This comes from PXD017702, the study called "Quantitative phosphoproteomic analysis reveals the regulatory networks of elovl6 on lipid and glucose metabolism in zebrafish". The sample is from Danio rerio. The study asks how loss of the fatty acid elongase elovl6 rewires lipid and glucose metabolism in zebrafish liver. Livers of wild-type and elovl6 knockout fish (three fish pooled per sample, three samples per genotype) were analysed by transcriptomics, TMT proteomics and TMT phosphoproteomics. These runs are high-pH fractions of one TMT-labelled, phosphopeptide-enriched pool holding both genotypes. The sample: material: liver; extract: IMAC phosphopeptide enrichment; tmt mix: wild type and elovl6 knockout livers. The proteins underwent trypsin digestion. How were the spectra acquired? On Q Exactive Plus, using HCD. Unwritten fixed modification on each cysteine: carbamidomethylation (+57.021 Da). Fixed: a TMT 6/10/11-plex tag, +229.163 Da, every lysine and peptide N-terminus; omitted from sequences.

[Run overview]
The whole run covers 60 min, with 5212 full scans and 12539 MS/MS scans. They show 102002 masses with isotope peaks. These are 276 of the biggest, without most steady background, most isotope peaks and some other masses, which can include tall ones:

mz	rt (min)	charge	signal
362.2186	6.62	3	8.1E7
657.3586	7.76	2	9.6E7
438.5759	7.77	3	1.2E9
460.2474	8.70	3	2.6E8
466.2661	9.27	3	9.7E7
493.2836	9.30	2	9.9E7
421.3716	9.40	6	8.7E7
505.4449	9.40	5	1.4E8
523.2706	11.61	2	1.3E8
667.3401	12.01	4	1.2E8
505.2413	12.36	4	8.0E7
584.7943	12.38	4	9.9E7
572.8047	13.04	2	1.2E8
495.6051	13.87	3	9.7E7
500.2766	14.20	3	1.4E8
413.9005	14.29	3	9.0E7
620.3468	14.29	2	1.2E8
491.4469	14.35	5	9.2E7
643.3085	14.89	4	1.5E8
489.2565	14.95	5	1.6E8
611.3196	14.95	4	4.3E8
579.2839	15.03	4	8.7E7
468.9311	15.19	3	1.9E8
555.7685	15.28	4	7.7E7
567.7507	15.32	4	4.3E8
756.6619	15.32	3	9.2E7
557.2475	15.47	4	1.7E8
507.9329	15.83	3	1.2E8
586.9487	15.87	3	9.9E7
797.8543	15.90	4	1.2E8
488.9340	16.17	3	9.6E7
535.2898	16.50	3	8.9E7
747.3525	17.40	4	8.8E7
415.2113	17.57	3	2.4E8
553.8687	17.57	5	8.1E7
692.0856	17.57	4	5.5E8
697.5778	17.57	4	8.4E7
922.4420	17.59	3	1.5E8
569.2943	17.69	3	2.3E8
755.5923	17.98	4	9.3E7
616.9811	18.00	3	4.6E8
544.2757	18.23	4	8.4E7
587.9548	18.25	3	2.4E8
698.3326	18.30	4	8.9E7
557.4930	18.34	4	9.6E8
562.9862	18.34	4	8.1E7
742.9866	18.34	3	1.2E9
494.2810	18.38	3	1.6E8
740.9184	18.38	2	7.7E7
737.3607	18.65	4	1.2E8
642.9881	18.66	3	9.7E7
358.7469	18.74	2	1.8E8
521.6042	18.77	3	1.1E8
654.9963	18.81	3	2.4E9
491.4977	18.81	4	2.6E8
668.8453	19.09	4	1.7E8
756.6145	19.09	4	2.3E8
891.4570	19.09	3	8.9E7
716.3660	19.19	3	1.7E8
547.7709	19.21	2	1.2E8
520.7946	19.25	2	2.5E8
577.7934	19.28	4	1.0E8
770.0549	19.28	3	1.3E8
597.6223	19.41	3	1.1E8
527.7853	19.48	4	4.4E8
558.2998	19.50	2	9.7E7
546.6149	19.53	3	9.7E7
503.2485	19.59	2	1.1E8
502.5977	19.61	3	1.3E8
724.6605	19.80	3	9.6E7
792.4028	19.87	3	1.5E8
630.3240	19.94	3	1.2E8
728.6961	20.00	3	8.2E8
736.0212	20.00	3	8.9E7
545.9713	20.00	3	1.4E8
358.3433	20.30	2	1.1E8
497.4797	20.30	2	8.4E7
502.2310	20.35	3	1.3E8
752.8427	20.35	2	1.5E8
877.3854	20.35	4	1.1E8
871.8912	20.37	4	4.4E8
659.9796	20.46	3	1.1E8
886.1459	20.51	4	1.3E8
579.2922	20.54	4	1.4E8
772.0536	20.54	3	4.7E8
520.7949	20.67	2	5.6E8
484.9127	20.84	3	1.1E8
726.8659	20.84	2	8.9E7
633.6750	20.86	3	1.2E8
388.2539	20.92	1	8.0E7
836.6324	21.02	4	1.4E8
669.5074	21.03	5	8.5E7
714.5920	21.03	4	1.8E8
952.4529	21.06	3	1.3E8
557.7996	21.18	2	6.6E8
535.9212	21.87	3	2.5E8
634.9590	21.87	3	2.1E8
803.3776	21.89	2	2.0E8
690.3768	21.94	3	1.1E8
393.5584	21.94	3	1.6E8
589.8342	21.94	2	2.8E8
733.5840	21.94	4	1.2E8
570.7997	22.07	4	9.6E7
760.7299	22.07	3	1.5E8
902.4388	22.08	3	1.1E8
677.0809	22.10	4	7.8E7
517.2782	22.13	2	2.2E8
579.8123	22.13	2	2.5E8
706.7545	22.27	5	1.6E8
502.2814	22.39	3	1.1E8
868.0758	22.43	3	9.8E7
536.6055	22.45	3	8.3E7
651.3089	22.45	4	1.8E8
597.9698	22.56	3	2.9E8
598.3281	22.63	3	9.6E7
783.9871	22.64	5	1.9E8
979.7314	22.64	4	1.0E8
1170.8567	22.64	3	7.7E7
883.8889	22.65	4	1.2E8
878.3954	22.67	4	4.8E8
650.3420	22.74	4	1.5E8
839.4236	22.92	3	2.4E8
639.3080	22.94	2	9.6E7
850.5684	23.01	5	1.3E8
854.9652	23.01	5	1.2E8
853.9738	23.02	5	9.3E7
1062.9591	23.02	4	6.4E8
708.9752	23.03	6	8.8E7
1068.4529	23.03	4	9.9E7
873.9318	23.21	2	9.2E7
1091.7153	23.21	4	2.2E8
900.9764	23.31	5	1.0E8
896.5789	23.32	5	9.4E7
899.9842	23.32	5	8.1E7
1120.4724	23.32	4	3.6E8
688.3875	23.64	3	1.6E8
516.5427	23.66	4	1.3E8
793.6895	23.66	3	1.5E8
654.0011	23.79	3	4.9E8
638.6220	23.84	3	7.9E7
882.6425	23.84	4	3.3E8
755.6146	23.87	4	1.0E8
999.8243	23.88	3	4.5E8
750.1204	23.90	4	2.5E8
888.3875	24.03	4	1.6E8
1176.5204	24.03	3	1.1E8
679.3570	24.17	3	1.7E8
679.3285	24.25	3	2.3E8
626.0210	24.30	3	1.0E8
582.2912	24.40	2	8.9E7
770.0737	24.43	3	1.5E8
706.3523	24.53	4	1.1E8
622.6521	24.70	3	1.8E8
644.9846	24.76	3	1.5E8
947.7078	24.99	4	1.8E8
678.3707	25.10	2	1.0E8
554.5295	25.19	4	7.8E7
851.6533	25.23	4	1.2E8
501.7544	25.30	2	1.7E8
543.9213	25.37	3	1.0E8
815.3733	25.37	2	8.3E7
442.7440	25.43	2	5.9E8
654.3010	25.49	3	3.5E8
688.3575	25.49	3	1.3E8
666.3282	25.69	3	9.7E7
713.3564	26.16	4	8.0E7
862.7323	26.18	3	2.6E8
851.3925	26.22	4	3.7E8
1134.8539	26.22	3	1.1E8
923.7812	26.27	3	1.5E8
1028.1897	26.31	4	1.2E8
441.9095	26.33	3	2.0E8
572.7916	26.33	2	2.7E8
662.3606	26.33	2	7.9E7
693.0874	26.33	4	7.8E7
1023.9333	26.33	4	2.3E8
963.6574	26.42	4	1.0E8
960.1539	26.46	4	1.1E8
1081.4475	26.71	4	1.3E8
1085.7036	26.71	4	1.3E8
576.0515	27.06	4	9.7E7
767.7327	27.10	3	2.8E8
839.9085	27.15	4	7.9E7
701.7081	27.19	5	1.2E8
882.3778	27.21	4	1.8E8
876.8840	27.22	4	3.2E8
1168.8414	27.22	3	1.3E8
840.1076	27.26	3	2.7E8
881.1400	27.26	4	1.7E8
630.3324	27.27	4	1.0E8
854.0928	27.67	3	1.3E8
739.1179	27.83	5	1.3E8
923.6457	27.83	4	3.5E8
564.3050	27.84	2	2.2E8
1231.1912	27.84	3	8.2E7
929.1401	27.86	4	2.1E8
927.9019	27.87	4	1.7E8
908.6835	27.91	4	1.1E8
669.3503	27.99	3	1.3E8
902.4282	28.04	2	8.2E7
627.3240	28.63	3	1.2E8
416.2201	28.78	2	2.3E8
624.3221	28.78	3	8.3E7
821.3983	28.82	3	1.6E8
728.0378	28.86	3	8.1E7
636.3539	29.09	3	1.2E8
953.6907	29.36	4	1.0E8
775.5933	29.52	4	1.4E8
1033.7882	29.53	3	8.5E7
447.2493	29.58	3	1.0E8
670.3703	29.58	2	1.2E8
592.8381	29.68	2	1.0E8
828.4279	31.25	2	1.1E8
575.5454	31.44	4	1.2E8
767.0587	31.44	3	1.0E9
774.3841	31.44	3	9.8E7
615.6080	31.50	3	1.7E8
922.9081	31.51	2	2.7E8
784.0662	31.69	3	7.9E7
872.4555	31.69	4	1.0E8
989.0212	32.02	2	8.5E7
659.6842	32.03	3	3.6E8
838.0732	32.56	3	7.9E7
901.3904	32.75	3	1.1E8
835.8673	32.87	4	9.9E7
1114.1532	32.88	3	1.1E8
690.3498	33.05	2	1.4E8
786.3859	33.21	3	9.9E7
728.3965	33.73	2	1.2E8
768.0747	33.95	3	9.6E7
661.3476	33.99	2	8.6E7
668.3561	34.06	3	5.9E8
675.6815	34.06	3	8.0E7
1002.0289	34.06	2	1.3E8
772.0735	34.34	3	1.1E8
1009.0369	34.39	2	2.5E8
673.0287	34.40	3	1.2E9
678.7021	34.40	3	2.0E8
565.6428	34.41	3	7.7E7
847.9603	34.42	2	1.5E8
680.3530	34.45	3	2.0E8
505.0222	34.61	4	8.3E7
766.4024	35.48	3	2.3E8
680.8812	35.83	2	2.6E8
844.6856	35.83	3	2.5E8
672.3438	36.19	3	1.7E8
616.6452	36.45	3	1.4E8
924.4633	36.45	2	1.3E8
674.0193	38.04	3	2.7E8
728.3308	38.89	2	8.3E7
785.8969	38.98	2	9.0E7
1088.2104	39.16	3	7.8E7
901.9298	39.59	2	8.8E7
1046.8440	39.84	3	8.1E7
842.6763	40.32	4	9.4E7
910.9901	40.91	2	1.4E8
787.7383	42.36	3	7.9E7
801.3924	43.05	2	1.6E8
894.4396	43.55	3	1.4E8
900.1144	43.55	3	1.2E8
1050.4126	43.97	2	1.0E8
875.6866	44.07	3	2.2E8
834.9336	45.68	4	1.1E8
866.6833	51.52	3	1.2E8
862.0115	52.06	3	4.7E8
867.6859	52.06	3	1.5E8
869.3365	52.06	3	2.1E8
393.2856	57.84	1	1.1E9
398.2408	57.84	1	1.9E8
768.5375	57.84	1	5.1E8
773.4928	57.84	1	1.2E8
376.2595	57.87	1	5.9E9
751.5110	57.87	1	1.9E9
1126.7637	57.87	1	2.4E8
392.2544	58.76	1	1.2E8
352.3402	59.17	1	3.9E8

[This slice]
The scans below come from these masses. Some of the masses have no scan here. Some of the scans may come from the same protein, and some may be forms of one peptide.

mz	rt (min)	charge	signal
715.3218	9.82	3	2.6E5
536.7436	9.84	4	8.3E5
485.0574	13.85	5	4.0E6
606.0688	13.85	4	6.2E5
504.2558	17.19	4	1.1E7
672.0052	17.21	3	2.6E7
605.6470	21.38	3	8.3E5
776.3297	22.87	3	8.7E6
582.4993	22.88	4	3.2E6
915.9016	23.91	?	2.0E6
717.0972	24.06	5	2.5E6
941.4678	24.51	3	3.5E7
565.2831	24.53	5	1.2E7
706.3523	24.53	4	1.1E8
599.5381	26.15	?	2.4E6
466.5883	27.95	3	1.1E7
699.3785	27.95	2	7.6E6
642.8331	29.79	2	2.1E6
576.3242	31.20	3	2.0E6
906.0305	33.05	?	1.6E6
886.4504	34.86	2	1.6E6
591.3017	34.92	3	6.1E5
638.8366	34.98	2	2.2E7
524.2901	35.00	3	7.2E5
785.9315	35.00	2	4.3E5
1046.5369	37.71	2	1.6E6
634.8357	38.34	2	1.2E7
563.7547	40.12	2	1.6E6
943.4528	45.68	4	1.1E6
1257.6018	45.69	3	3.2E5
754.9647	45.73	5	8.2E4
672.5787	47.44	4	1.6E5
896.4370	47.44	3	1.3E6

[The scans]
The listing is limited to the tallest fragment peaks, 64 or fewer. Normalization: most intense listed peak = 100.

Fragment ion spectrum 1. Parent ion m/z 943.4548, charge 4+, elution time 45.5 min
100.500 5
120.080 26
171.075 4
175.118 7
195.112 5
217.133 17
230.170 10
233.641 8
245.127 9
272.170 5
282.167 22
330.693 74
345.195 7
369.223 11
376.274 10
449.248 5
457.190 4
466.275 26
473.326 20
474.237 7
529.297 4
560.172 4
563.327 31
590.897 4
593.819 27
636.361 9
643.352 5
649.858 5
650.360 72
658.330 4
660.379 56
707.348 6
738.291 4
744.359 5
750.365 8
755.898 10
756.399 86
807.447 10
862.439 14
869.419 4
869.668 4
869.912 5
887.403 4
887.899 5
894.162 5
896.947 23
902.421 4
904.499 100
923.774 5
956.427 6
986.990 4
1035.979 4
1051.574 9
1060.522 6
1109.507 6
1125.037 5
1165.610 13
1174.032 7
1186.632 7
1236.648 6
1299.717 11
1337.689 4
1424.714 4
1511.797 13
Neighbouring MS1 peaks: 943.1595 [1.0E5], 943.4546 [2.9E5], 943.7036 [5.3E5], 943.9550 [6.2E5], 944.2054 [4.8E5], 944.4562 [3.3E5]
First choice: DEPKEEIPDPDS[Phospho]PTEESTANFPFPPPPPR 98%
From: Protein transport protein Sec16B isoform X1 (sec16b, A0A8M9P971)
Marked peaks:
* 175.118 = y(1)
* 272.170 = y(2)
* 369.223 = y(3)
* 466.275 = y(4)
* 233.641 = y(4)^2
* 563.327 = y(5)
* 282.167 = y(5)^2
* 660.379 = y(6)
* 330.693 = y(6)^2
* 807.447 = y(7)
* 904.499 = y(8)
* 1051.574 = y(9)
* 1165.610 = y(10)
* 1236.648 = y(11)
* 1337.689 = y(12)
* 1424.714 = y(13)
* 345.195 = b(1)
* 474.237 = b(2)
* 529.297 = b(5)^2
* 1186.632 = b(6)
* 593.819 = b(6)^2
* 1299.717 = b(7)
* 650.360 = b(7)^2
* 1511.797 = b(9)
* 756.399 = b(9)^2
* 862.439 = b(11)^2
* 1109.507 = b(15)^2
* 1174.032 = b(16)^2
* 449.248 = y(4)-17
* 643.352 = y(6)-17
* 896.947 = b(12)-98^2
* 1035.979 = b(14)-18^2
* 1060.522 = b(15)-98^2
* 1125.037 = b(16)-98^2
* 195.112 = int. PP
* 217.133 = int. FP-28
* 245.127 = int. FP
* 457.190 = int. PTEE
* 120.080 = imm F
* 230.170 = intact tag

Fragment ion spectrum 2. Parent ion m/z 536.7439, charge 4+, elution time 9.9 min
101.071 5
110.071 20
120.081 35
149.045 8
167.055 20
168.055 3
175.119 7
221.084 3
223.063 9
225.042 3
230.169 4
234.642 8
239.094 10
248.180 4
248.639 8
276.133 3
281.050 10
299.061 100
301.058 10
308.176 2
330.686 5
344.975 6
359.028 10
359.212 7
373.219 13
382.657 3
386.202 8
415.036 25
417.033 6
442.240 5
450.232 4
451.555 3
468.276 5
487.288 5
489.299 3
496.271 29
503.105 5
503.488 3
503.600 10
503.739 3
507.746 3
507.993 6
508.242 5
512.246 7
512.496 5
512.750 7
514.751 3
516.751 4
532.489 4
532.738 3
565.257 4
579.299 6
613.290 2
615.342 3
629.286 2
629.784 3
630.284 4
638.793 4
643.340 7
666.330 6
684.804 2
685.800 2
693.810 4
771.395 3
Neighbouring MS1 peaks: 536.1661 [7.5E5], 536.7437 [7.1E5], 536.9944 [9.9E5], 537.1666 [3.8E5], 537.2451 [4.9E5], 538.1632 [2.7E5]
First choice: EHFQQEQSHSHS[Phospho]PTR 98%
From: Cytoskeleton-associated protein 5 isoform X1 (ckap5, A0AC58IV72)
Marked peaks:
* 175.119 = y(1)
* 373.219 = y(3)
* 382.657 = y(6)^2
* 359.212 = b(1)
* 496.271 = b(2)
* 248.639 = b(2)^2
* 643.340 = b(3)
* 771.395 = b(4)
* 386.202 = b(4)^2
* 450.232 = b(5)^2
* 514.751 = b(6)^2
* 442.240 = y(4)-98
* 579.299 = y(5)-98
* 666.330 = y(6)-98
* 613.290 = b(8)-18^2
* 468.276 = a(2)
* 615.342 = a(3)
* 512.246 = precursor-98^4
* 532.489 = precursor-17^4
* 101.071 = imm Q
* 110.071 = imm H
* 120.081 = imm F
* 230.169 = intact tag
* 512.496 = precursor-98^4 M+1
* 512.750 = precursor-98^4 M+2
* 532.738 = precursor-17^4 M+1

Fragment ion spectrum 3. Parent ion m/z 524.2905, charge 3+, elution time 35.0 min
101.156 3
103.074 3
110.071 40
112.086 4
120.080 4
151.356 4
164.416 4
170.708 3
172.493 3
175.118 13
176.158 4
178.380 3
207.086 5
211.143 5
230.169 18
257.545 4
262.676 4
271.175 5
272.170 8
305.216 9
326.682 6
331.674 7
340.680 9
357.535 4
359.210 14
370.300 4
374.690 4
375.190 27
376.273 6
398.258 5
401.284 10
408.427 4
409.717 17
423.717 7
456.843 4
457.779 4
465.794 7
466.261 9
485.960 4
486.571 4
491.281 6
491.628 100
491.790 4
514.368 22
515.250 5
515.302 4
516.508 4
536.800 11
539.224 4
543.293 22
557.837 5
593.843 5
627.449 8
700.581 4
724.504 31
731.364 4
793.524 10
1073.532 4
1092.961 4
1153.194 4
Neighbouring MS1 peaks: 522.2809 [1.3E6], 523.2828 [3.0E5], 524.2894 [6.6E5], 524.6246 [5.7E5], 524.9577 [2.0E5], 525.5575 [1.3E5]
First choice: EPSHS[Phospho]PILILR 99%
From: Si:dkey-67c22.2 (sona, A0A8N7UZ56)
Marked peaks:
* 175.118 = y(1)
* 401.284 = y(3)
* 514.368 = y(4)
* 627.449 = y(5)
* 724.504 = y(6)
* 359.210 = b(1)
* 543.293 = b(3)
* 340.680 = b(4)^2
* 271.175 = y(2)-17
* 793.524 = y(7)-98
* 465.794 = y(8)-98^2
* 557.837 = y(10)-98^2
* 331.674 = b(4)-18^2
* 375.190 = b(5)-98^2
* 423.717 = b(6)-98^2
* 536.800 = b(8)-98^2
* 515.302 = a(3)
* 491.628 = precursor-98^3
* 211.143 = int. PI
* 110.071 = imm H
* 112.086 = imm R-17
* 230.169 = intact tag

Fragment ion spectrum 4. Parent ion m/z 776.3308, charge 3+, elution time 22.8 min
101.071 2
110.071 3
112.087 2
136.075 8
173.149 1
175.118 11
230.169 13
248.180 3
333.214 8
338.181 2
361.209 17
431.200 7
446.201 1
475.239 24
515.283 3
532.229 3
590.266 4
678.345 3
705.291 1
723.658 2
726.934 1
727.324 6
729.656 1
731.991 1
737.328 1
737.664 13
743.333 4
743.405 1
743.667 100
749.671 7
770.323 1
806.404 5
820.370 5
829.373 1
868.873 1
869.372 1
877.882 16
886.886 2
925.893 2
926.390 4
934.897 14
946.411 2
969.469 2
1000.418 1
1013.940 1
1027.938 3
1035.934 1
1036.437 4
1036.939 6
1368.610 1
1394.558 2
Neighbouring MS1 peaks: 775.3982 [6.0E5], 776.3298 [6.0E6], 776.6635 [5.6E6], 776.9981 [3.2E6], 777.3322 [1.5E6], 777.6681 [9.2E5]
First choice: MPGYQYQS[Phospho]SDRDDHYR 90%; or MPGYQYQSS[Phospho]DRDDHYR 10%
The peaks do not settle the modification site.
From: Protein transport protein Sec16B isoform X1 (sec16b, A0A8M9P971)
Marked peaks for the leading candidate:
* 175.118 = y(1)
* 338.181 = y(2)
* 475.239 = y(3)
* 590.266 = y(4)
* 705.291 = y(5)
* 431.200 = y(6)^2
* 532.229 = y(8)^2
* 361.209 = b(1)
* 515.283 = b(3)
* 678.345 = b(4)
* 806.404 = b(5)
* 969.469 = b(6)
* 934.897 = y(15)-98^2
* 1368.610 = b(10)-98
* 820.370 = b(12)-98^2
* 877.882 = b(13)-98^2
* 946.411 = b(14)-98^2
* 1027.938 = b(15)-98^2
* 333.214 = a(1)
* 743.667 = precursor-98^3
* 770.323 = precursor-18^3
* 446.201 = int. PGYQ
* 101.071 = imm Q
* 110.071 = imm H
* 112.087 = imm R-17
* 136.075 = imm Y
* 230.169 = intact tag

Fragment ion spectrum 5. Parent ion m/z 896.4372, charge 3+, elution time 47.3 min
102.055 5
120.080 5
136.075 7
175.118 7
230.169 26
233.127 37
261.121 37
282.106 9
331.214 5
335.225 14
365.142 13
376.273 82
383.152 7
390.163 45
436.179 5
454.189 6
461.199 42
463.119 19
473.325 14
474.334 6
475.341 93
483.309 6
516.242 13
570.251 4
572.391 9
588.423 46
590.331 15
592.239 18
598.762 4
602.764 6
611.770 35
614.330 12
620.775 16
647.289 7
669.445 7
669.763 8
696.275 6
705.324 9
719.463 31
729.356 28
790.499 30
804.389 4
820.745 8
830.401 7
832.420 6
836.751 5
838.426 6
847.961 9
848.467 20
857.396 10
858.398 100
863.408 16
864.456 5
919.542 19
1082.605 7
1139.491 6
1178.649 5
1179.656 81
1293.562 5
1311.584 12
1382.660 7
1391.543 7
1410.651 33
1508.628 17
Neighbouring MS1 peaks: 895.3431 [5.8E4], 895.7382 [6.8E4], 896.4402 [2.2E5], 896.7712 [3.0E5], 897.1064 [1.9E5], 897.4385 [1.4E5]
First choice: TGPEDEPS[Phospho]DTAVPYEAMIVK 98%
From: Si:dkey-67c22.2 (sona, A0A8N7UZ56)
Marked peaks:
* 376.273 = y(1)
* 475.341 = y(2)
* 588.423 = y(3)
* 719.463 = y(4)
* 790.499 = y(5)
* 919.542 = y(6)
* 1082.605 = y(7)
* 1179.656 = y(8)
* 590.331 = y(8)^2
* 331.214 = b(1)
* 614.330 = b(4)
* 729.356 = b(5)
* 858.398 = b(6)
* 1508.628 = b(12)
* 1139.491 = b(9)-98
* 1311.584 = b(11)-98
* 1391.543 = b(11)-18
* 1410.651 = b(12)-98
* 830.401 = a(6)
* 233.127 = int. PY-28
* 261.121 = int. PY
* 390.163 = int. PYE
* 461.199 = int. PYEA
* 592.239 = int. PYEAM
* 705.324 = int. PYEAMI
* 102.055 = imm E
* 136.075 = imm Y
* 230.169 = intact tag

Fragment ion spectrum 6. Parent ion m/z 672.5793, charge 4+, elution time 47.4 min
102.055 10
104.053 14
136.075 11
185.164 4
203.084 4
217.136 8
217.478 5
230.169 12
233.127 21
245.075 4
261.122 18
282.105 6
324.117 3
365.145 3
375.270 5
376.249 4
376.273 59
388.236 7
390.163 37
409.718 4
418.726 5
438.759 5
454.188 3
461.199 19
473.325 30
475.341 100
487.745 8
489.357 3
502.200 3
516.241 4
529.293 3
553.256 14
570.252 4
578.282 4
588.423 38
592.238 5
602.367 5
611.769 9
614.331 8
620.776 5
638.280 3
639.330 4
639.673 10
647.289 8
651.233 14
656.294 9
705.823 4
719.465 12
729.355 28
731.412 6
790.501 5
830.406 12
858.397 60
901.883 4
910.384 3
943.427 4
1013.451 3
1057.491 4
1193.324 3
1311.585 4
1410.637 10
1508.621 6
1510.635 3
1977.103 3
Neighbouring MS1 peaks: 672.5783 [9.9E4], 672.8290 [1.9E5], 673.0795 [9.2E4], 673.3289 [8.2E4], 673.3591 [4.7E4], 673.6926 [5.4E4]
Same neutral mass as scan 5, at another charge and at about the same time. The peaks in common include that scan's b(5), b(6), b(12), y(1), y(2), y(3), y(4) and y(5).
First choice: TGPEDEPS[Phospho]DTAVPYEAMIVK 95%
From: Si:dkey-67c22.2 (sona, A0A8N7UZ56)
Marked peaks:
* 376.273 = y(1)
* 475.341 = y(2)
* 588.423 = y(3)
* 719.465 = y(4)
* 790.501 = y(5)
* 388.236 = b(2)
* 614.331 = b(4)
* 729.355 = b(5)
* 858.397 = b(6)
* 1508.621 = b(12)
* 1311.585 = b(11)-98
* 1410.637 = b(12)-98
* 830.406 = a(6)
* 203.084 = int. AM
* 233.127 = int. PY-28
* 245.075 = int. ED
* 261.122 = int. PY
* 390.163 = int. PYE
* 461.199 = int. PYEA
* 592.238 = int. PYEAM
* 651.233 = int. PS[Phospho]DTAV
* 102.055 = imm E
* 104.053 = imm M
* 136.075 = imm Y
* 230.169 = intact tag

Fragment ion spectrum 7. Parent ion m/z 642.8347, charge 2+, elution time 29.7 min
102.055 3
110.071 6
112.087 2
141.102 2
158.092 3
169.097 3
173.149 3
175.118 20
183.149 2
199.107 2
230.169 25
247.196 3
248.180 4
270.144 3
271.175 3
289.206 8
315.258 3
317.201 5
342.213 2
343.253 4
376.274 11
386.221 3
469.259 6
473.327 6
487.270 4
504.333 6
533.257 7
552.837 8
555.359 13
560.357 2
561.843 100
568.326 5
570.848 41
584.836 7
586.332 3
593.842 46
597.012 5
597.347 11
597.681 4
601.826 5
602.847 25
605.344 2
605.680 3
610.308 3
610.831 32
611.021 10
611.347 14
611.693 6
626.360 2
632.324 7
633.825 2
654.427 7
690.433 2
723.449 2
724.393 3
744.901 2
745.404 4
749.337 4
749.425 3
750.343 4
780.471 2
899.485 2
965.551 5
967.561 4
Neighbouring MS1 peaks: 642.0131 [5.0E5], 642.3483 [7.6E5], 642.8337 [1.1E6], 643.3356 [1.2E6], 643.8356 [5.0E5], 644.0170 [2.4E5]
First choice: SM[Oxidation]S[Phospho]VPVALR 95%
From: mitogen-activated protein kinase kinase kinase (si:ch211-1i11.3, A0A2R8QB27)
Marked peaks:
* 175.118 = y(1)
* 555.359 = y(5)
* 654.427 = y(6)
* 317.201 = b(1)
* 158.092 = y(1)-17
* 271.175 = y(2)-17
* 342.213 = y(3)-17
* 723.449 = y(7)-98
* 533.257 = b(3)-98
* 632.324 = b(4)-98
* 899.485 = b(7)-98
* 289.206 = a(1)
* 593.842 = precursor-98^2
* 610.831 = precursor-64^2
* 633.825 = precursor-18^2
* 112.087 = imm R-17
* 230.169 = intact tag

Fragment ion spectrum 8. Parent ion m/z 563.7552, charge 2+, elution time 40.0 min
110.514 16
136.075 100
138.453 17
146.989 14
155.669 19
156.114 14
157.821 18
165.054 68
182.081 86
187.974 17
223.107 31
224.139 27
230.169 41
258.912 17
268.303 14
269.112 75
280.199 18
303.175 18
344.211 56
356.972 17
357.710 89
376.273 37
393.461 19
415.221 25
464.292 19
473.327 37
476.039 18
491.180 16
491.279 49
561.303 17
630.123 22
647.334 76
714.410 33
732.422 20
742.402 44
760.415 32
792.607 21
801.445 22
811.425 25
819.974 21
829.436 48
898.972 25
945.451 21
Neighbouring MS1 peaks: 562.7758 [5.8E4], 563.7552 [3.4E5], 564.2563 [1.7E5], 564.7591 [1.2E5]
First choice: not identified

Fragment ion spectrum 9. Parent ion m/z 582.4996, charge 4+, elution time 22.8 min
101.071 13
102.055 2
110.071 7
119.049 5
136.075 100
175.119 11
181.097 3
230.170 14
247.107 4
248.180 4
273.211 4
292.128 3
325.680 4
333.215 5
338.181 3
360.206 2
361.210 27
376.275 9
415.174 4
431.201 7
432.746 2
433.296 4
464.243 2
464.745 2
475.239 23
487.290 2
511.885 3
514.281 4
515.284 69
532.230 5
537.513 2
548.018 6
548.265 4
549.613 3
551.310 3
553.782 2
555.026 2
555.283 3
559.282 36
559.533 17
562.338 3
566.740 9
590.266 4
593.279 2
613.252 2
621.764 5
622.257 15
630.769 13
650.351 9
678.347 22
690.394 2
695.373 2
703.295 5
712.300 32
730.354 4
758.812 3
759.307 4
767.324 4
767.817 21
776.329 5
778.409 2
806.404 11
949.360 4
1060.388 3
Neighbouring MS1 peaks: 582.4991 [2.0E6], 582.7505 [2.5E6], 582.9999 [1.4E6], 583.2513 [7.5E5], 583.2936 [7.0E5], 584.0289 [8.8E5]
Same neutral mass as scan 4, in a different charge state and at about the same time. Shared peaks include that scan's b(4), b(5), y(1), y(2), y(3), y(4), y(6)^2 and y(8)^2.
First choice: MPGYQYQS[Phospho]SDRDDHYR 95%
From: Protein transport protein Sec16B isoform X1 (sec16b, A0A8M9P971)
Marked peaks:
* 175.119 = y(1)
* 338.181 = y(2)
* 475.239 = y(3)
* 590.266 = y(4)
* 431.201 = y(6)^2
* 532.230 = y(8)^2
* 361.210 = b(1)
* 515.284 = b(3)
* 678.347 = b(4)
* 806.404 = b(5)
* 566.740 = y(9)-98^2
* 630.769 = y(10)-98^2
* 712.300 = y(11)-98^2
* 776.329 = y(12)-98^2
* 333.215 = a(1)
* 487.290 = a(3)
* 650.351 = a(4)
* 778.409 = a(5)
* 292.128 = int. YQ
* 101.071 = imm Q
* 110.071 = imm H
* 136.075 = imm Y
* 230.170 = intact tag

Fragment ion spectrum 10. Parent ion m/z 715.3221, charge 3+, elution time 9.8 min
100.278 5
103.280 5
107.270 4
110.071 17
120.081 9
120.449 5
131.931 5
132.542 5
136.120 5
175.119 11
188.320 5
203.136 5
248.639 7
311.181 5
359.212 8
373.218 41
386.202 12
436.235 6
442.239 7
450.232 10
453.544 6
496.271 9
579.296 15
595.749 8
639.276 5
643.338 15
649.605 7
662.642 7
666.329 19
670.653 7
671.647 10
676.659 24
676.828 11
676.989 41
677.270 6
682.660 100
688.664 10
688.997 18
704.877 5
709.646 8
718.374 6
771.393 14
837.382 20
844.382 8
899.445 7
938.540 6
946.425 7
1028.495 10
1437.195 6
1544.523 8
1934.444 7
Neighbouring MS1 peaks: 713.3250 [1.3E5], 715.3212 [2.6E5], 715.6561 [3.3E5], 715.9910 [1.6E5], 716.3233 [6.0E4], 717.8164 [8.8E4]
The same neutral mass as scan 2, at another charge and at about the same time. Shared peaks include scan 2's b(2), b(2)^2, b(3), b(4), b(4)^2, b(5)^2, y(1) and y(3).
First choice: EHFQQEQSHSHS[Phospho]PTR 99%
From: Cytoskeleton-associated protein 5 isoform X1 (ckap5, A0AC58IV72)
Marked peaks:
* 175.119 = y(1)
* 373.218 = y(3)
* 677.270 = y(5)
* 359.212 = b(1)
* 496.271 = b(2)
* 248.639 = b(2)^2
* 643.338 = b(3)
* 771.393 = b(4)
* 386.202 = b(4)^2
* 899.445 = b(5)
* 450.232 = b(5)^2
* 1028.495 = b(6)
* 442.239 = y(4)-98
* 579.296 = y(5)-98
* 666.329 = y(6)-98
* 844.382 = y(14)-98^2
* 837.382 = b(12)-98^2
* 682.660 = precursor-98^3
* 709.646 = precursor-17^3
* 110.071 = imm H
* 120.081 = imm F

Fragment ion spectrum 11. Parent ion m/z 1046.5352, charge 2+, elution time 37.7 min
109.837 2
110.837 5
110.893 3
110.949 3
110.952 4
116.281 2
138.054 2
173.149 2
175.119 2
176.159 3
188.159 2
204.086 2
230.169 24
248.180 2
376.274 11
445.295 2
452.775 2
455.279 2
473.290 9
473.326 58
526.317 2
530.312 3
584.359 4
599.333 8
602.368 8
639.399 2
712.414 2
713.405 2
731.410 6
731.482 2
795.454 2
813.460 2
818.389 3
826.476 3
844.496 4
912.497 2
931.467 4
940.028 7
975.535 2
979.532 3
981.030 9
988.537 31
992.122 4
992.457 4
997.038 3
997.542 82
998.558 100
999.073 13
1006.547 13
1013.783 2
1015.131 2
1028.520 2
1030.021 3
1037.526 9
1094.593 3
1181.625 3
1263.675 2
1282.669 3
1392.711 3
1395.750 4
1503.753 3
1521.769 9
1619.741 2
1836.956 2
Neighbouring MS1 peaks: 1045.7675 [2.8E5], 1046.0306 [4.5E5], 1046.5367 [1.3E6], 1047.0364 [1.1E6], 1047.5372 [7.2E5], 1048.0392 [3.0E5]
First choice: S[Phospho]RVSALETRT[Phospho]EPK 40%; or S[Phospho]RVSALET[Phospho]RTEPK 30%; or S[Phospho]RVS[Phospho]ALETRTEPK 10%
The peaks do not settle the modification site.
From: protein-tyrosine-phosphatase (si:ch211-195b15.8, X1WCB8), if the peptide is right
Marked peaks for the leading candidate:
* 376.274 = y(1)
* 473.326 = y(2)
* 602.368 = y(3)
* 1619.741 = b(11)
* 584.359 = y(3)-18
* 1392.711 = b(10)-98
* 1521.769 = b(11)-98
* 997.542 = precursor-98^2
* 1037.526 = precursor-18^2
* 230.169 = intact tag

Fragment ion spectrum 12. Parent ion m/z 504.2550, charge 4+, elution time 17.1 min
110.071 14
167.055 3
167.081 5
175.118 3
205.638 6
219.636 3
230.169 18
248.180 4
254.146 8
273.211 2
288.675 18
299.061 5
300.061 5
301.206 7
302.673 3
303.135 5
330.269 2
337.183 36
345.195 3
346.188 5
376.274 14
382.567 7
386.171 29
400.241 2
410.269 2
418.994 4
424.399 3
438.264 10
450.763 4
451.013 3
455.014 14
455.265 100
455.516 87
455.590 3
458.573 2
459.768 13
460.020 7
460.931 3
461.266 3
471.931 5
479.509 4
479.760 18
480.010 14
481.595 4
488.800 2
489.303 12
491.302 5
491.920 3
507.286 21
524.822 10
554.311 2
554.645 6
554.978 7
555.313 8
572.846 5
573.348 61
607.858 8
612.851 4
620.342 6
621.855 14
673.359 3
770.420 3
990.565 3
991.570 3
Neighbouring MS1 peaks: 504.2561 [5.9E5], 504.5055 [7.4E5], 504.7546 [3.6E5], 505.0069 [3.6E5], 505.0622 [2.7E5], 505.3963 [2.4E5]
First choice: AHS[Phospho]PS[Phospho]PAKEDK 99%
From: Si:dkey-67c22.2 (sona, A0A8N7UZ56)
Marked peaks:
* 376.274 = y(1)
* 491.302 = y(2)
* 620.342 = y(3)
* 489.303 = y(4)^2
* 524.822 = y(5)^2
* 573.348 = y(6)^2
* 382.567 = y(6)^3
* 301.206 = b(1)
* 438.264 = b(2)
* 219.636 = b(2)^2
* 303.135 = b(3)^2
* 607.858 = y(7)-98^2
* 507.286 = b(3)-98
* 254.146 = b(3)-98^2
* 302.673 = b(4)-98^2
* 386.171 = b(5)-98^2
* 273.211 = a(1)
* 410.269 = a(2)
* 479.760 = precursor-98^4
* 770.420 = int. PAKED
* 110.071 = imm H
* 230.169 = intact tag
* 480.010 = precursor-98^4 M+1

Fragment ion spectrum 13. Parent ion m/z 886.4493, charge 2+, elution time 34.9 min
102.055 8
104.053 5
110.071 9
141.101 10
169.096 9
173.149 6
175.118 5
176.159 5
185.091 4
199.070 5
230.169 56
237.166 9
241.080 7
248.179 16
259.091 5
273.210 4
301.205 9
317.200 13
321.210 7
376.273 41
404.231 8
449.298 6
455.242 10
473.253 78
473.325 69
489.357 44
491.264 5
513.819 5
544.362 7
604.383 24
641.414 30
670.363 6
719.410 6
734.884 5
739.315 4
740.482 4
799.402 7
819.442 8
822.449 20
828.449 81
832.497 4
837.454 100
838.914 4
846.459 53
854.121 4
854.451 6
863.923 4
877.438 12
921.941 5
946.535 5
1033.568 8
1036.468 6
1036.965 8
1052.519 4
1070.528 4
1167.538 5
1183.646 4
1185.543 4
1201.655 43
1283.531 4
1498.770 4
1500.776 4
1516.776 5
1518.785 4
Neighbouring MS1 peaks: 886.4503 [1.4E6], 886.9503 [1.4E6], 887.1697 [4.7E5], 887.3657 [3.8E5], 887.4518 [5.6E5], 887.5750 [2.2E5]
First choice: SSS[Phospho]PASNLDDLK 99%
From: Cytoskeleton-associated protein 5 isoform X1 (ckap5, A0AC58IV72)
Marked peaks:
* 376.273 = y(1)
* 489.357 = y(2)
* 604.383 = y(3)
* 719.410 = y(4)
* 832.497 = y(5)
* 946.535 = y(6)
* 1033.568 = y(7)
* 1201.655 = y(9)
* 317.200 = b(1)
* 404.231 = b(2)
* 739.315 = b(5)
* 1283.531 = b(10)
* 1183.646 = y(9)-18
* 473.253 = b(3)-98
* 1070.528 = b(9)-98
* 1185.543 = b(10)-98
* 837.454 = precursor-98^2
* 877.438 = precursor-18^2
* 141.101 = int. PA-28
* 169.096 = int. PA
* 230.169 = intact tag

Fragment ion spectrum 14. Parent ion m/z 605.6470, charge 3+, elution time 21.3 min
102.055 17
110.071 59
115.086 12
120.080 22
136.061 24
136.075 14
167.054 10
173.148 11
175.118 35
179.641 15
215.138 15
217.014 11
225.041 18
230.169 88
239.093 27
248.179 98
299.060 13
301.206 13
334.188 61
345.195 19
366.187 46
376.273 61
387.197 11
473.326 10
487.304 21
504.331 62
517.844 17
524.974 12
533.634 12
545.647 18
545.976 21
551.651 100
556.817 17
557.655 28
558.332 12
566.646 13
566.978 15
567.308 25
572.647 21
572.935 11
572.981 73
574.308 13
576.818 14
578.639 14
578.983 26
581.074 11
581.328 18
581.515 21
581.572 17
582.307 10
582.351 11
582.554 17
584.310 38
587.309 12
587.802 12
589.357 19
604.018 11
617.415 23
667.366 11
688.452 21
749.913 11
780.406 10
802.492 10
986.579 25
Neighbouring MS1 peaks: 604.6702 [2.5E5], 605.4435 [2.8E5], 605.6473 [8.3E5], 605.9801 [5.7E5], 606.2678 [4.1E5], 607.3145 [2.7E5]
First choice: RM[Oxidation]ES[Phospho]PSNALQK 85%
From: Uncharacterized protein fam83ha (fam83ha, A0AC58H322)
Marked peaks:
* 376.273 = y(1)
* 504.331 = y(2)
* 617.415 = y(3)
* 688.452 = y(4)
* 802.492 = y(5)
* 986.579 = y(7)
* 487.304 = y(2)-17
* 366.187 = b(4)-98^2
* 572.981 = precursor-98^3
* 584.310 = precursor-64^3
* 102.055 = imm E
* 230.169 = intact tag

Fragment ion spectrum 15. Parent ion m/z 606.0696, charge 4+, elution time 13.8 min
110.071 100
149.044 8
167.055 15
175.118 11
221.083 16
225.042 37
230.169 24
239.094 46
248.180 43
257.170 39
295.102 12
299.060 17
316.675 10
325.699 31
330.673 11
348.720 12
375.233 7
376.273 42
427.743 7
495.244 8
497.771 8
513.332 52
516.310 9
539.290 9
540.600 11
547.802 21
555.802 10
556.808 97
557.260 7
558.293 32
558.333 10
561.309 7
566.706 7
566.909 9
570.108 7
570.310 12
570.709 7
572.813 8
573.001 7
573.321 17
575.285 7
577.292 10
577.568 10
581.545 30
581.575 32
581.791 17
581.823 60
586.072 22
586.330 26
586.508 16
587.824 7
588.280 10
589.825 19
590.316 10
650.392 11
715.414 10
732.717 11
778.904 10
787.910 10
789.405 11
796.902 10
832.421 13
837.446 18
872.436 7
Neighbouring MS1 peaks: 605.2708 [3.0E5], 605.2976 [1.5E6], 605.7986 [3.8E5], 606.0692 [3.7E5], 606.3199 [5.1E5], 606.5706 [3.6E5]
First choice: RLS[Phospho]QPHSQPGSSTVHHK 80%; or RLSQPHS[Phospho]QPGSSTVHHK 10%
The peaks do not settle the modification site.
From: E1A-binding protein p400 isoform X1 (ep400, A0A8M3AVF1)
Marked peaks for the leading candidate:
* 376.273 = y(1)
* 513.332 = y(2)
* 257.170 = y(2)^2
* 650.392 = y(3)
* 325.699 = y(3)^2
* 375.233 = y(4)^2
* 589.825 = y(9)^2
* 348.720 = b(4)-98^2
* 573.321 = b(8)-98^2
* 787.910 = b(13)-98^2
* 837.446 = b(14)-98^2
* 581.575 = precursor-98^4
* 110.071 = imm H
* 230.169 = intact tag
* 581.823 = precursor-98^4 M+1

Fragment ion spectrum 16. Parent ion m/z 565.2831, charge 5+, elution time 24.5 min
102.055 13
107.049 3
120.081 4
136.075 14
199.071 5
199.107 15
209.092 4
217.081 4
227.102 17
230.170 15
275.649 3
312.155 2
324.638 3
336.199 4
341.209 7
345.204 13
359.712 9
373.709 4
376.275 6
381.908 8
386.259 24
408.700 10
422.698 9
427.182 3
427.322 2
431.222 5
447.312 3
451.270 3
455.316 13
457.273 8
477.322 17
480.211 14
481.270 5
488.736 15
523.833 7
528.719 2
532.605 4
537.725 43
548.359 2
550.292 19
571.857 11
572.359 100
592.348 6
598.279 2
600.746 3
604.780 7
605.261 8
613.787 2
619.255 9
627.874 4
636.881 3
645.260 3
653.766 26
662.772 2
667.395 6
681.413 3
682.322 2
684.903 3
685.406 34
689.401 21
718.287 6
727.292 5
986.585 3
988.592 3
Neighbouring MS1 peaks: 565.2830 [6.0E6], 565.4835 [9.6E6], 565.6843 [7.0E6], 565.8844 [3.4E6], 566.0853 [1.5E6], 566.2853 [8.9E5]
First choice: NHS[Phospho]PVDDYSEPEPKPDTK 99%
From: Cytoskeleton-associated protein 5 isoform X1 (ckap5, A0AC58IV72)
Marked peaks:
* 376.275 = y(1)
* 477.322 = y(2)
* 592.348 = y(3)
* 689.401 = y(4)
* 345.204 = y(4)^2
* 523.833 = y(5)^2
* 572.359 = y(6)^2
* 381.908 = y(6)^3
* 636.881 = y(7)^2
* 685.406 = y(8)^2
* 457.273 = y(8)^3
* 481.270 = b(2)
* 324.638 = b(3)^2
* 422.698 = b(5)^2
* 480.211 = b(6)^2
* 537.725 = b(7)^2
* 619.255 = b(8)^2
* 662.772 = b(9)^2
* 727.292 = b(10)^2
* 336.199 = y(4)-18^2
* 627.874 = y(7)-18^2
* 550.292 = b(3)-98
* 275.649 = b(3)-98^2
* 373.709 = b(5)-98^2
* 431.222 = b(6)-98^2
* 488.736 = b(7)-98^2
* 528.719 = b(7)-18^2
* 613.787 = b(9)-98^2
* 653.766 = b(9)-18^2
* 718.287 = b(10)-18^2
* 199.071 = int. SE-18
* 199.107 = int. EP-28
* 209.092 = int. EP-18
* 217.081 = int. SE
* 227.102 = int. EP
* 312.155 = int. PVD
* 427.182 = int. PVDD
* 427.322 = int. PK-28
* 455.316 = int. PK
* 667.395 = int. PKPD
* 681.413 = int. PEPK
* 102.055 = imm E
* 136.075 = imm Y
* 230.170 = intact tag

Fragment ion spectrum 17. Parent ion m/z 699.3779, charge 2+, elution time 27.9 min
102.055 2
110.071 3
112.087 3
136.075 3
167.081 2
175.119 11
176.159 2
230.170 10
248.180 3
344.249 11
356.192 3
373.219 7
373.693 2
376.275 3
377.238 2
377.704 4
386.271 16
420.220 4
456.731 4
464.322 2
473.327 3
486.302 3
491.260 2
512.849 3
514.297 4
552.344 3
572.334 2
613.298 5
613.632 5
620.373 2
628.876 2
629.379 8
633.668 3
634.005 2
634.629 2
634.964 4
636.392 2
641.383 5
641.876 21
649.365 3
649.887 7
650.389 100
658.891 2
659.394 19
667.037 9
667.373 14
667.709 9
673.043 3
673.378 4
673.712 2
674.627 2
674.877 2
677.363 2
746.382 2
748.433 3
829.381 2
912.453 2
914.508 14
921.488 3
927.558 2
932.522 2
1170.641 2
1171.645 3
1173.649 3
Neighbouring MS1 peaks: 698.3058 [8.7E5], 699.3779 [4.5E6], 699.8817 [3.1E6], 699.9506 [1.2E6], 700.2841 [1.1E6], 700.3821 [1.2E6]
First choice: RPS[Phospho]VYLPTR 99%
From: DET1- and DDB1-associated protein 1 (dda1, Q7T2A3)
Marked peaks:
* 175.119 = y(1)
* 373.219 = y(3)
* 486.302 = y(4)
* 649.365 = y(5)
* 748.433 = y(6)
* 386.271 = b(1)
* 912.453 = b(5)
* 456.731 = b(5)^2
* 356.192 = y(3)-17
* 914.508 = y(8)-98
* 552.344 = b(3)-98
* 927.558 = b(6)-98
* 650.389 = precursor-98^2
* 112.087 = imm R-17
* 136.075 = imm Y
* 230.170 = intact tag

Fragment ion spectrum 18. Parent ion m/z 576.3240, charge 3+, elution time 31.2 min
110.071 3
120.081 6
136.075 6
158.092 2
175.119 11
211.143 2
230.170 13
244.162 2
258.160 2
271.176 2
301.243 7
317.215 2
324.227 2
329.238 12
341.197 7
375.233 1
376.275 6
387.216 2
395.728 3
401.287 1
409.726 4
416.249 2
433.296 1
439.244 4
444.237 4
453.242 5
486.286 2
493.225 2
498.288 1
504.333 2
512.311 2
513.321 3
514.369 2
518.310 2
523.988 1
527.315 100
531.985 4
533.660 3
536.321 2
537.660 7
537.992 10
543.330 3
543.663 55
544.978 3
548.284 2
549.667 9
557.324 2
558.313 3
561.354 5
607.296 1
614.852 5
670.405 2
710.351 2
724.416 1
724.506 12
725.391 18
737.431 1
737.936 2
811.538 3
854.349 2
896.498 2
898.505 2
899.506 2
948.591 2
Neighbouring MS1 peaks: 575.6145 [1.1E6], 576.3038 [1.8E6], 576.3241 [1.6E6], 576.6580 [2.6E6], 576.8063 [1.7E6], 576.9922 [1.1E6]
Compared with scan 3, this peptide measures about 156.10 Da heavier. Recurring here: scan 3's y(1), y(3), y(4) and y(6).
First choice: REPS[Phospho]HSPILILR 99%
From: Si:dkey-67c22.2 (sona, A0A8N7UZ56)
Marked peaks:
* 175.119 = y(1)
* 401.287 = y(3)
* 514.369 = y(4)
* 724.506 = y(6)
* 811.538 = y(7)
* 948.591 = y(8)
* 258.160 = b(2)^2
* 607.296 = b(8)^2
* 158.092 = y(1)-17
* 271.176 = y(2)-17
* 498.288 = b(2)-17
* 341.197 = b(4)-98^2
* 409.726 = b(5)-98^2
* 453.242 = b(6)-98^2
* 493.225 = b(6)-18^2
* 614.852 = b(9)-98^2
* 543.663 = precursor-98^3
* 324.227 = int. PIL
* 110.071 = imm H
* 230.170 = intact tag

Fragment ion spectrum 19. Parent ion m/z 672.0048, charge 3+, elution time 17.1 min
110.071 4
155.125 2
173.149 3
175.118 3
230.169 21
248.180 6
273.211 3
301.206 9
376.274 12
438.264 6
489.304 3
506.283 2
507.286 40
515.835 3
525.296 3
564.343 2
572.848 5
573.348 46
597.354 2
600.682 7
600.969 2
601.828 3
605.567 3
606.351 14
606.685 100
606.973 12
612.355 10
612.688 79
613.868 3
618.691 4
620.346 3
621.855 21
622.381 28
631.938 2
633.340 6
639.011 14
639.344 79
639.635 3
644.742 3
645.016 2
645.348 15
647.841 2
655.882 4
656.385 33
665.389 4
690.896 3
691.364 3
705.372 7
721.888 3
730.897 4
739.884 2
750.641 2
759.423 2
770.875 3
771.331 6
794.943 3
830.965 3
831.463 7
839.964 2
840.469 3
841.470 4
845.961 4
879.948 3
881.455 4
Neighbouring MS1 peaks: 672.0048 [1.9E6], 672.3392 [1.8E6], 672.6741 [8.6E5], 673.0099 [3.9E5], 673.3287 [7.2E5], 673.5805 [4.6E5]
The same neutral mass as scan 12, in a different charge state and at about the same time. The peaks in common include scan 12's b(1), b(2), y(1), y(3), y(4)^2 and y(6)^2.
First choice: AHS[Phospho]PS[Phospho]PAKEDK 99%
From: Si:dkey-67c22.2 (sona, A0A8N7UZ56)
Marked peaks:
* 376.274 = y(1)
* 620.346 = y(3)
* 489.304 = y(4)^2
* 573.348 = y(6)^2
* 705.372 = y(8)^2
* 301.206 = b(1)
* 438.264 = b(2)
* 564.343 = y(6)-18^2
* 647.841 = y(7)-18^2
* 656.385 = y(8)-98^2
* 739.884 = y(9)-98^2
* 507.286 = b(3)-98
* 771.331 = b(5)-98
* 770.875 = b(10)-98^2
* 273.211 = a(1)
* 639.344 = precursor-98^3
* 110.071 = imm H
* 230.169 = intact tag

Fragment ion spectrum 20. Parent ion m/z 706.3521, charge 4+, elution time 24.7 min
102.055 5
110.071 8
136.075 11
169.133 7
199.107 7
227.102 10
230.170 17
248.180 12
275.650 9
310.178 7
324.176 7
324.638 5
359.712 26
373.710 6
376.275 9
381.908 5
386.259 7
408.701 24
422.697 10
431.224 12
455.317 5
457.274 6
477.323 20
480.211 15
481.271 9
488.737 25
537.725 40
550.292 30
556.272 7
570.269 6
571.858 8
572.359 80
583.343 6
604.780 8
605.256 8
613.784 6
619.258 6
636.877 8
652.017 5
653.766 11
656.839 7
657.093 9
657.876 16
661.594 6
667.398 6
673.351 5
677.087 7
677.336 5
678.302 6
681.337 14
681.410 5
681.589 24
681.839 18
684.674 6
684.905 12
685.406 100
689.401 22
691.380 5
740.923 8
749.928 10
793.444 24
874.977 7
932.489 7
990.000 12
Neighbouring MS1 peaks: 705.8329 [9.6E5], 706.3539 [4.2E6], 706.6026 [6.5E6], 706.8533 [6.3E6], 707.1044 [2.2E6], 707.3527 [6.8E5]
Same neutral mass as scan 16, at another charge and at about the same time. Recurring here: that scan's y(1), y(2), y(4), y(6)^2, y(6)^3, y(7)^2, y(8)^2 and y(8)^3.
First choice: NHS[Phospho]PVDDYSEPEPKPDTK 99%
From: Cytoskeleton-associated protein 5 isoform X1 (ckap5, A0AC58IV72)
Marked peaks:
* 376.275 = y(1)
* 477.323 = y(2)
* 689.401 = y(4)
* 572.359 = y(6)^2
* 381.908 = y(6)^3
* 636.877 = y(7)^2
* 685.406 = y(8)^2
* 457.274 = y(8)^3
* 749.928 = y(9)^2
* 793.444 = y(10)^2
* 874.977 = y(11)^2
* 932.489 = y(12)^2
* 990.000 = y(13)^2
* 481.271 = b(2)
* 324.638 = b(3)^2
* 422.697 = b(5)^2
* 480.211 = b(6)^2
* 537.725 = b(7)^2
* 619.258 = b(8)^2
* 740.923 = y(9)-18^2
* 550.292 = b(3)-98
* 275.650 = b(3)-98^2
* 324.176 = b(4)-98^2
* 373.710 = b(5)-98^2
* 431.224 = b(6)-98^2
* 488.737 = b(7)-98^2
* 570.269 = b(8)-98^2
* 613.784 = b(9)-98^2
* 653.766 = b(9)-18^2
* 678.302 = b(10)-98^2
* 199.107 = int. EP-28
* 227.102 = int. EP
* 455.317 = int. PK
* 667.398 = int. PKPD
* 681.410 = int. PEPK
* 102.055 = imm E
* 110.071 = imm H
* 136.075 = imm Y
* 230.170 = intact tag

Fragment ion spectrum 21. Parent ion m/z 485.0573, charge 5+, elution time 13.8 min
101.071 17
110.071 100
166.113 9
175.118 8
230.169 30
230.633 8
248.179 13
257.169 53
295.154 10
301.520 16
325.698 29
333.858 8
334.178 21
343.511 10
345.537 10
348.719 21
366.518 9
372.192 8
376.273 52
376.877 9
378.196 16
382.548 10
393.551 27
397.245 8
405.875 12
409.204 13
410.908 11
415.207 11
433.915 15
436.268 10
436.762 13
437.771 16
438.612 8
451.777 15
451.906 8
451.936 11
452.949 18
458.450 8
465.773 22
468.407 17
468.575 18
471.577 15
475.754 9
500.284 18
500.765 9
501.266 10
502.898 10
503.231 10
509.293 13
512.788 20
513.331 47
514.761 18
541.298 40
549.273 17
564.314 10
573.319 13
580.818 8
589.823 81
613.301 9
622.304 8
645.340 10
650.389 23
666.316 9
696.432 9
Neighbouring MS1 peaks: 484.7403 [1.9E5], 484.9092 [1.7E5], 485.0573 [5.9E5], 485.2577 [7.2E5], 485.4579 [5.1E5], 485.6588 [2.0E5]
First choice: RLS[Phospho]QPHSQPGSSTVHHK 99%
From: E1A-binding protein p400 isoform X1 (ep400, A0A8M3AVF1)
Marked peaks:
* 376.273 = y(1)
* 513.331 = y(2)
* 257.169 = y(2)^2
* 650.389 = y(3)
* 325.698 = y(3)^2
* 512.788 = y(7)^2
* 541.298 = y(8)^2
* 589.823 = y(9)^2
* 393.551 = y(9)^3
* 514.761 = b(6)^2
* 343.511 = b(6)^3
* 622.304 = b(8)^2
* 415.207 = b(8)^3
* 580.818 = y(9)-18^2
* 645.340 = y(10)-17^2
* 696.432 = b(4)-98
* 348.719 = b(4)-98^2
* 397.245 = b(5)-98^2
* 465.773 = b(6)-98^2
* 509.293 = b(7)-98^2
* 549.273 = b(7)-18^2
* 573.319 = b(8)-98^2
* 613.301 = b(8)-18^2
* 101.071 = imm Q
* 110.071 = imm H
* 230.169 = intact tag

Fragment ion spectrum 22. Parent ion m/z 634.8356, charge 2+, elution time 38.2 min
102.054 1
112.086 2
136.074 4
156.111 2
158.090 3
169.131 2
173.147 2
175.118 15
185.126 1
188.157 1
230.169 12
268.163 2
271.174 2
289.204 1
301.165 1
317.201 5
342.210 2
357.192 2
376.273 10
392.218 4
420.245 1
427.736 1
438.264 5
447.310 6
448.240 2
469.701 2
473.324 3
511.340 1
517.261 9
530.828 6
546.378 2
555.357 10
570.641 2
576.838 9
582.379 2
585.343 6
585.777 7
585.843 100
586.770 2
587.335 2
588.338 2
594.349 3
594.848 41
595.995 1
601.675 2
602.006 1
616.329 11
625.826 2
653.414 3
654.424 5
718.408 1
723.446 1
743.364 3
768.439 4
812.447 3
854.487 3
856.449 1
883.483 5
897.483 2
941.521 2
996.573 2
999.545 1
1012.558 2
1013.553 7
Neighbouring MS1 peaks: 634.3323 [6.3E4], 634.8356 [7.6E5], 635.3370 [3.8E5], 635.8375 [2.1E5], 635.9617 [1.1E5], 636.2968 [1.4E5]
Against scan 7, this peptide measures about 16.00 Da lighter. The peaks in common include that scan's b(1), y(1), y(5) and y(6).
First choice: SMS[Phospho]VPVALR 99%
From: mitogen-activated protein kinase kinase kinase (si:ch211-1i11.3, A0A2R8QB27)
Marked peaks:
* 175.118 = y(1)
* 555.357 = y(5)
* 654.424 = y(6)
* 317.201 = b(1)
* 448.240 = b(2)
* 158.090 = y(1)-17
* 271.174 = y(2)-17
* 342.210 = y(3)-17
* 723.446 = y(7)-98
* 854.487 = y(8)-98
* 517.261 = b(3)-98
* 616.329 = b(4)-98
* 812.447 = b(6)-98
* 883.483 = b(7)-98
* 996.573 = b(8)-98
* 289.204 = a(1)
* 420.245 = a(2)
* 585.843 = precursor-98^2
* 625.826 = precursor-18^2
* 185.126 = int. AL
* 268.163 = int. PVA
* 112.086 = imm R-17
* 230.169 = intact tag

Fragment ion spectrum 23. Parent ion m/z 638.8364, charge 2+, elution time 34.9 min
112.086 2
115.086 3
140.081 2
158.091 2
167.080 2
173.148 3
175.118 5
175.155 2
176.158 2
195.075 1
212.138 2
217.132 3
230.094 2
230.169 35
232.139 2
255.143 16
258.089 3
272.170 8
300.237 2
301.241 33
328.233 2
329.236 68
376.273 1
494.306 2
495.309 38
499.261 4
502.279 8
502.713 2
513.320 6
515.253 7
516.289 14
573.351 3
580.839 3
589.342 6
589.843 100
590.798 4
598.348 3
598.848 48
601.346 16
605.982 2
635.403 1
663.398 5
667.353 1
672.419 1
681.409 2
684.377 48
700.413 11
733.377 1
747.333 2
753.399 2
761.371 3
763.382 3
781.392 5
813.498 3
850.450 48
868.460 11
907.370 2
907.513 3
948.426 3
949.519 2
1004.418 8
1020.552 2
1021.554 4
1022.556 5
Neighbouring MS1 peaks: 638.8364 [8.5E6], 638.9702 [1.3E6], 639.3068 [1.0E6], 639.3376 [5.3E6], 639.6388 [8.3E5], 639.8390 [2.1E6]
First choice: VPS[Phospho]PAPFPR 99%
From: AT-rich interactive domain-containing protein 1B isoform X1 (arid1b, A0A8M2B773)
Marked peaks:
* 175.118 = y(1)
* 272.170 = y(2)
* 516.289 = y(4)
* 684.377 = y(6)
* 948.426 = y(8)
* 329.236 = b(1)
* 761.371 = b(5)
* 158.091 = y(1)-17
* 255.143 = y(2)-17
* 499.261 = y(4)-17
* 667.353 = y(6)-17
* 753.399 = y(7)-98
* 850.450 = y(8)-98
* 495.309 = b(3)-98
* 663.398 = b(5)-98
* 907.513 = b(7)-98
* 301.241 = a(1)
* 733.377 = a(5)
* 589.843 = precursor-98^2
* 112.086 = imm R-17
* 230.169 = intact tag

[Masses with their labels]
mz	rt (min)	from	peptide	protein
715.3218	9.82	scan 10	EHFQQEQSHSHS[Phospho]PTR	ckap5
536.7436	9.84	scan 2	EHFQQEQSHSHS[Phospho]PTR	ckap5
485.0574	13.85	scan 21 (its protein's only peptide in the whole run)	RLS[Phospho]QPHSQPGSSTVHHK	ep400 (rests on one peptide)
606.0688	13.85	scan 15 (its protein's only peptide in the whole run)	RLS[Phospho]QPHSQPGSSTVHHK (site uncertain)	ep400 (rests on one peptide)
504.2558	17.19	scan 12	AHS[Phospho]PS[Phospho]PAKEDK	sona
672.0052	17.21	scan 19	AHS[Phospho]PS[Phospho]PAKEDK	sona
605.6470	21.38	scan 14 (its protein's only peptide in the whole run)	RM[Oxidation]ES[Phospho]PSNALQK	fam83ha (rests on one peptide)
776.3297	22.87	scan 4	MPGYQYQS[Phospho]SDRDDHYR (site uncertain)	sec16b
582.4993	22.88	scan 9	MPGYQYQS[Phospho]SDRDDHYR	sec16b
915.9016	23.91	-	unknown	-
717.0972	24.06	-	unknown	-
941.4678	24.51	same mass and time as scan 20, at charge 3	NHS[Phospho]PVDDYSEPEPKPDTK	ckap5
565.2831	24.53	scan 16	NHS[Phospho]PVDDYSEPEPKPDTK	ckap5
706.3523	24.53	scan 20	NHS[Phospho]PVDDYSEPEPKPDTK	ckap5
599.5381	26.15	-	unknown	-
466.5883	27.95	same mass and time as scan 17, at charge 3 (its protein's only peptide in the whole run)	RPS[Phospho]VYLPTR	dda1 (rests on one peptide)
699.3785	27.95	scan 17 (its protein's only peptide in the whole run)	RPS[Phospho]VYLPTR	dda1 (rests on one peptide)
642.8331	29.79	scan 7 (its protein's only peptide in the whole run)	SM[Oxidation]S[Phospho]VPVALR	si:ch211-1i11.3 (rests on one peptide)
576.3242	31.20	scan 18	REPS[Phospho]HSPILILR	sona
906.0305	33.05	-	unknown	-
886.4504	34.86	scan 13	SSS[Phospho]PASNLDDLK	ckap5
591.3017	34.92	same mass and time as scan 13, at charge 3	SSS[Phospho]PASNLDDLK	ckap5
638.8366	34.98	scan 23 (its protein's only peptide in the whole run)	VPS[Phospho]PAPFPR	arid1b (rests on one peptide)
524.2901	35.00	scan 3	EPSHS[Phospho]PILILR	sona
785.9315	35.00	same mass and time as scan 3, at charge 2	EPSHS[Phospho]PILILR	sona
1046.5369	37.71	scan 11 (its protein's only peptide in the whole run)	S[Phospho]RVSALETRT[Phospho]EPK (only a guess)	si:ch211-195b15.8, if the peptide is right (rests on one peptide)
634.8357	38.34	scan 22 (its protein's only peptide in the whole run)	SMS[Phospho]VPVALR	si:ch211-1i11.3 (rests on one peptide)
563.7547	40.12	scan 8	unknown	-
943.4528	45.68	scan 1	DEPKEEIPDPDS[Phospho]PTEESTANFPFPPPPPR	sec16b
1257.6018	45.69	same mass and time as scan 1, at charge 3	DEPKEEIPDPDS[Phospho]PTEESTANFPFPPPPPR	sec16b
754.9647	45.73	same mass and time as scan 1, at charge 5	DEPKEEIPDPDS[Phospho]PTEESTANFPFPPPPPR	sec16b
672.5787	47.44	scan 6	TGPEDEPS[Phospho]DTAVPYEAMIVK	sona
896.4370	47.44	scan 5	TGPEDEPS[Phospho]DTAVPYEAMIVK	sona

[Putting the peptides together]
- Scans 1, 4 and 9: 2 peptides of Protein transport protein Sec16B isoform X1 (sec16b, A0A8M9P971). These scans cover residues 11-26 and 876-904 of its 935 residues.
- Scans 2, 10, 13, 16 and 20: 3 peptides of Cytoskeleton-associated protein 5 isoform X1 (ckap5, A0AC58IV72). These scans cover residues 1095-1112 and 2004-2030 of its 2041 residues.
- Scans 3, 5, 6, 12, 18 and 19: 4 peptides of Si:dkey-67c22.2 (sona, A0A8N7UZ56). These scans cover residues 7-26, 578-588 and 863-874 of its 1069 residues.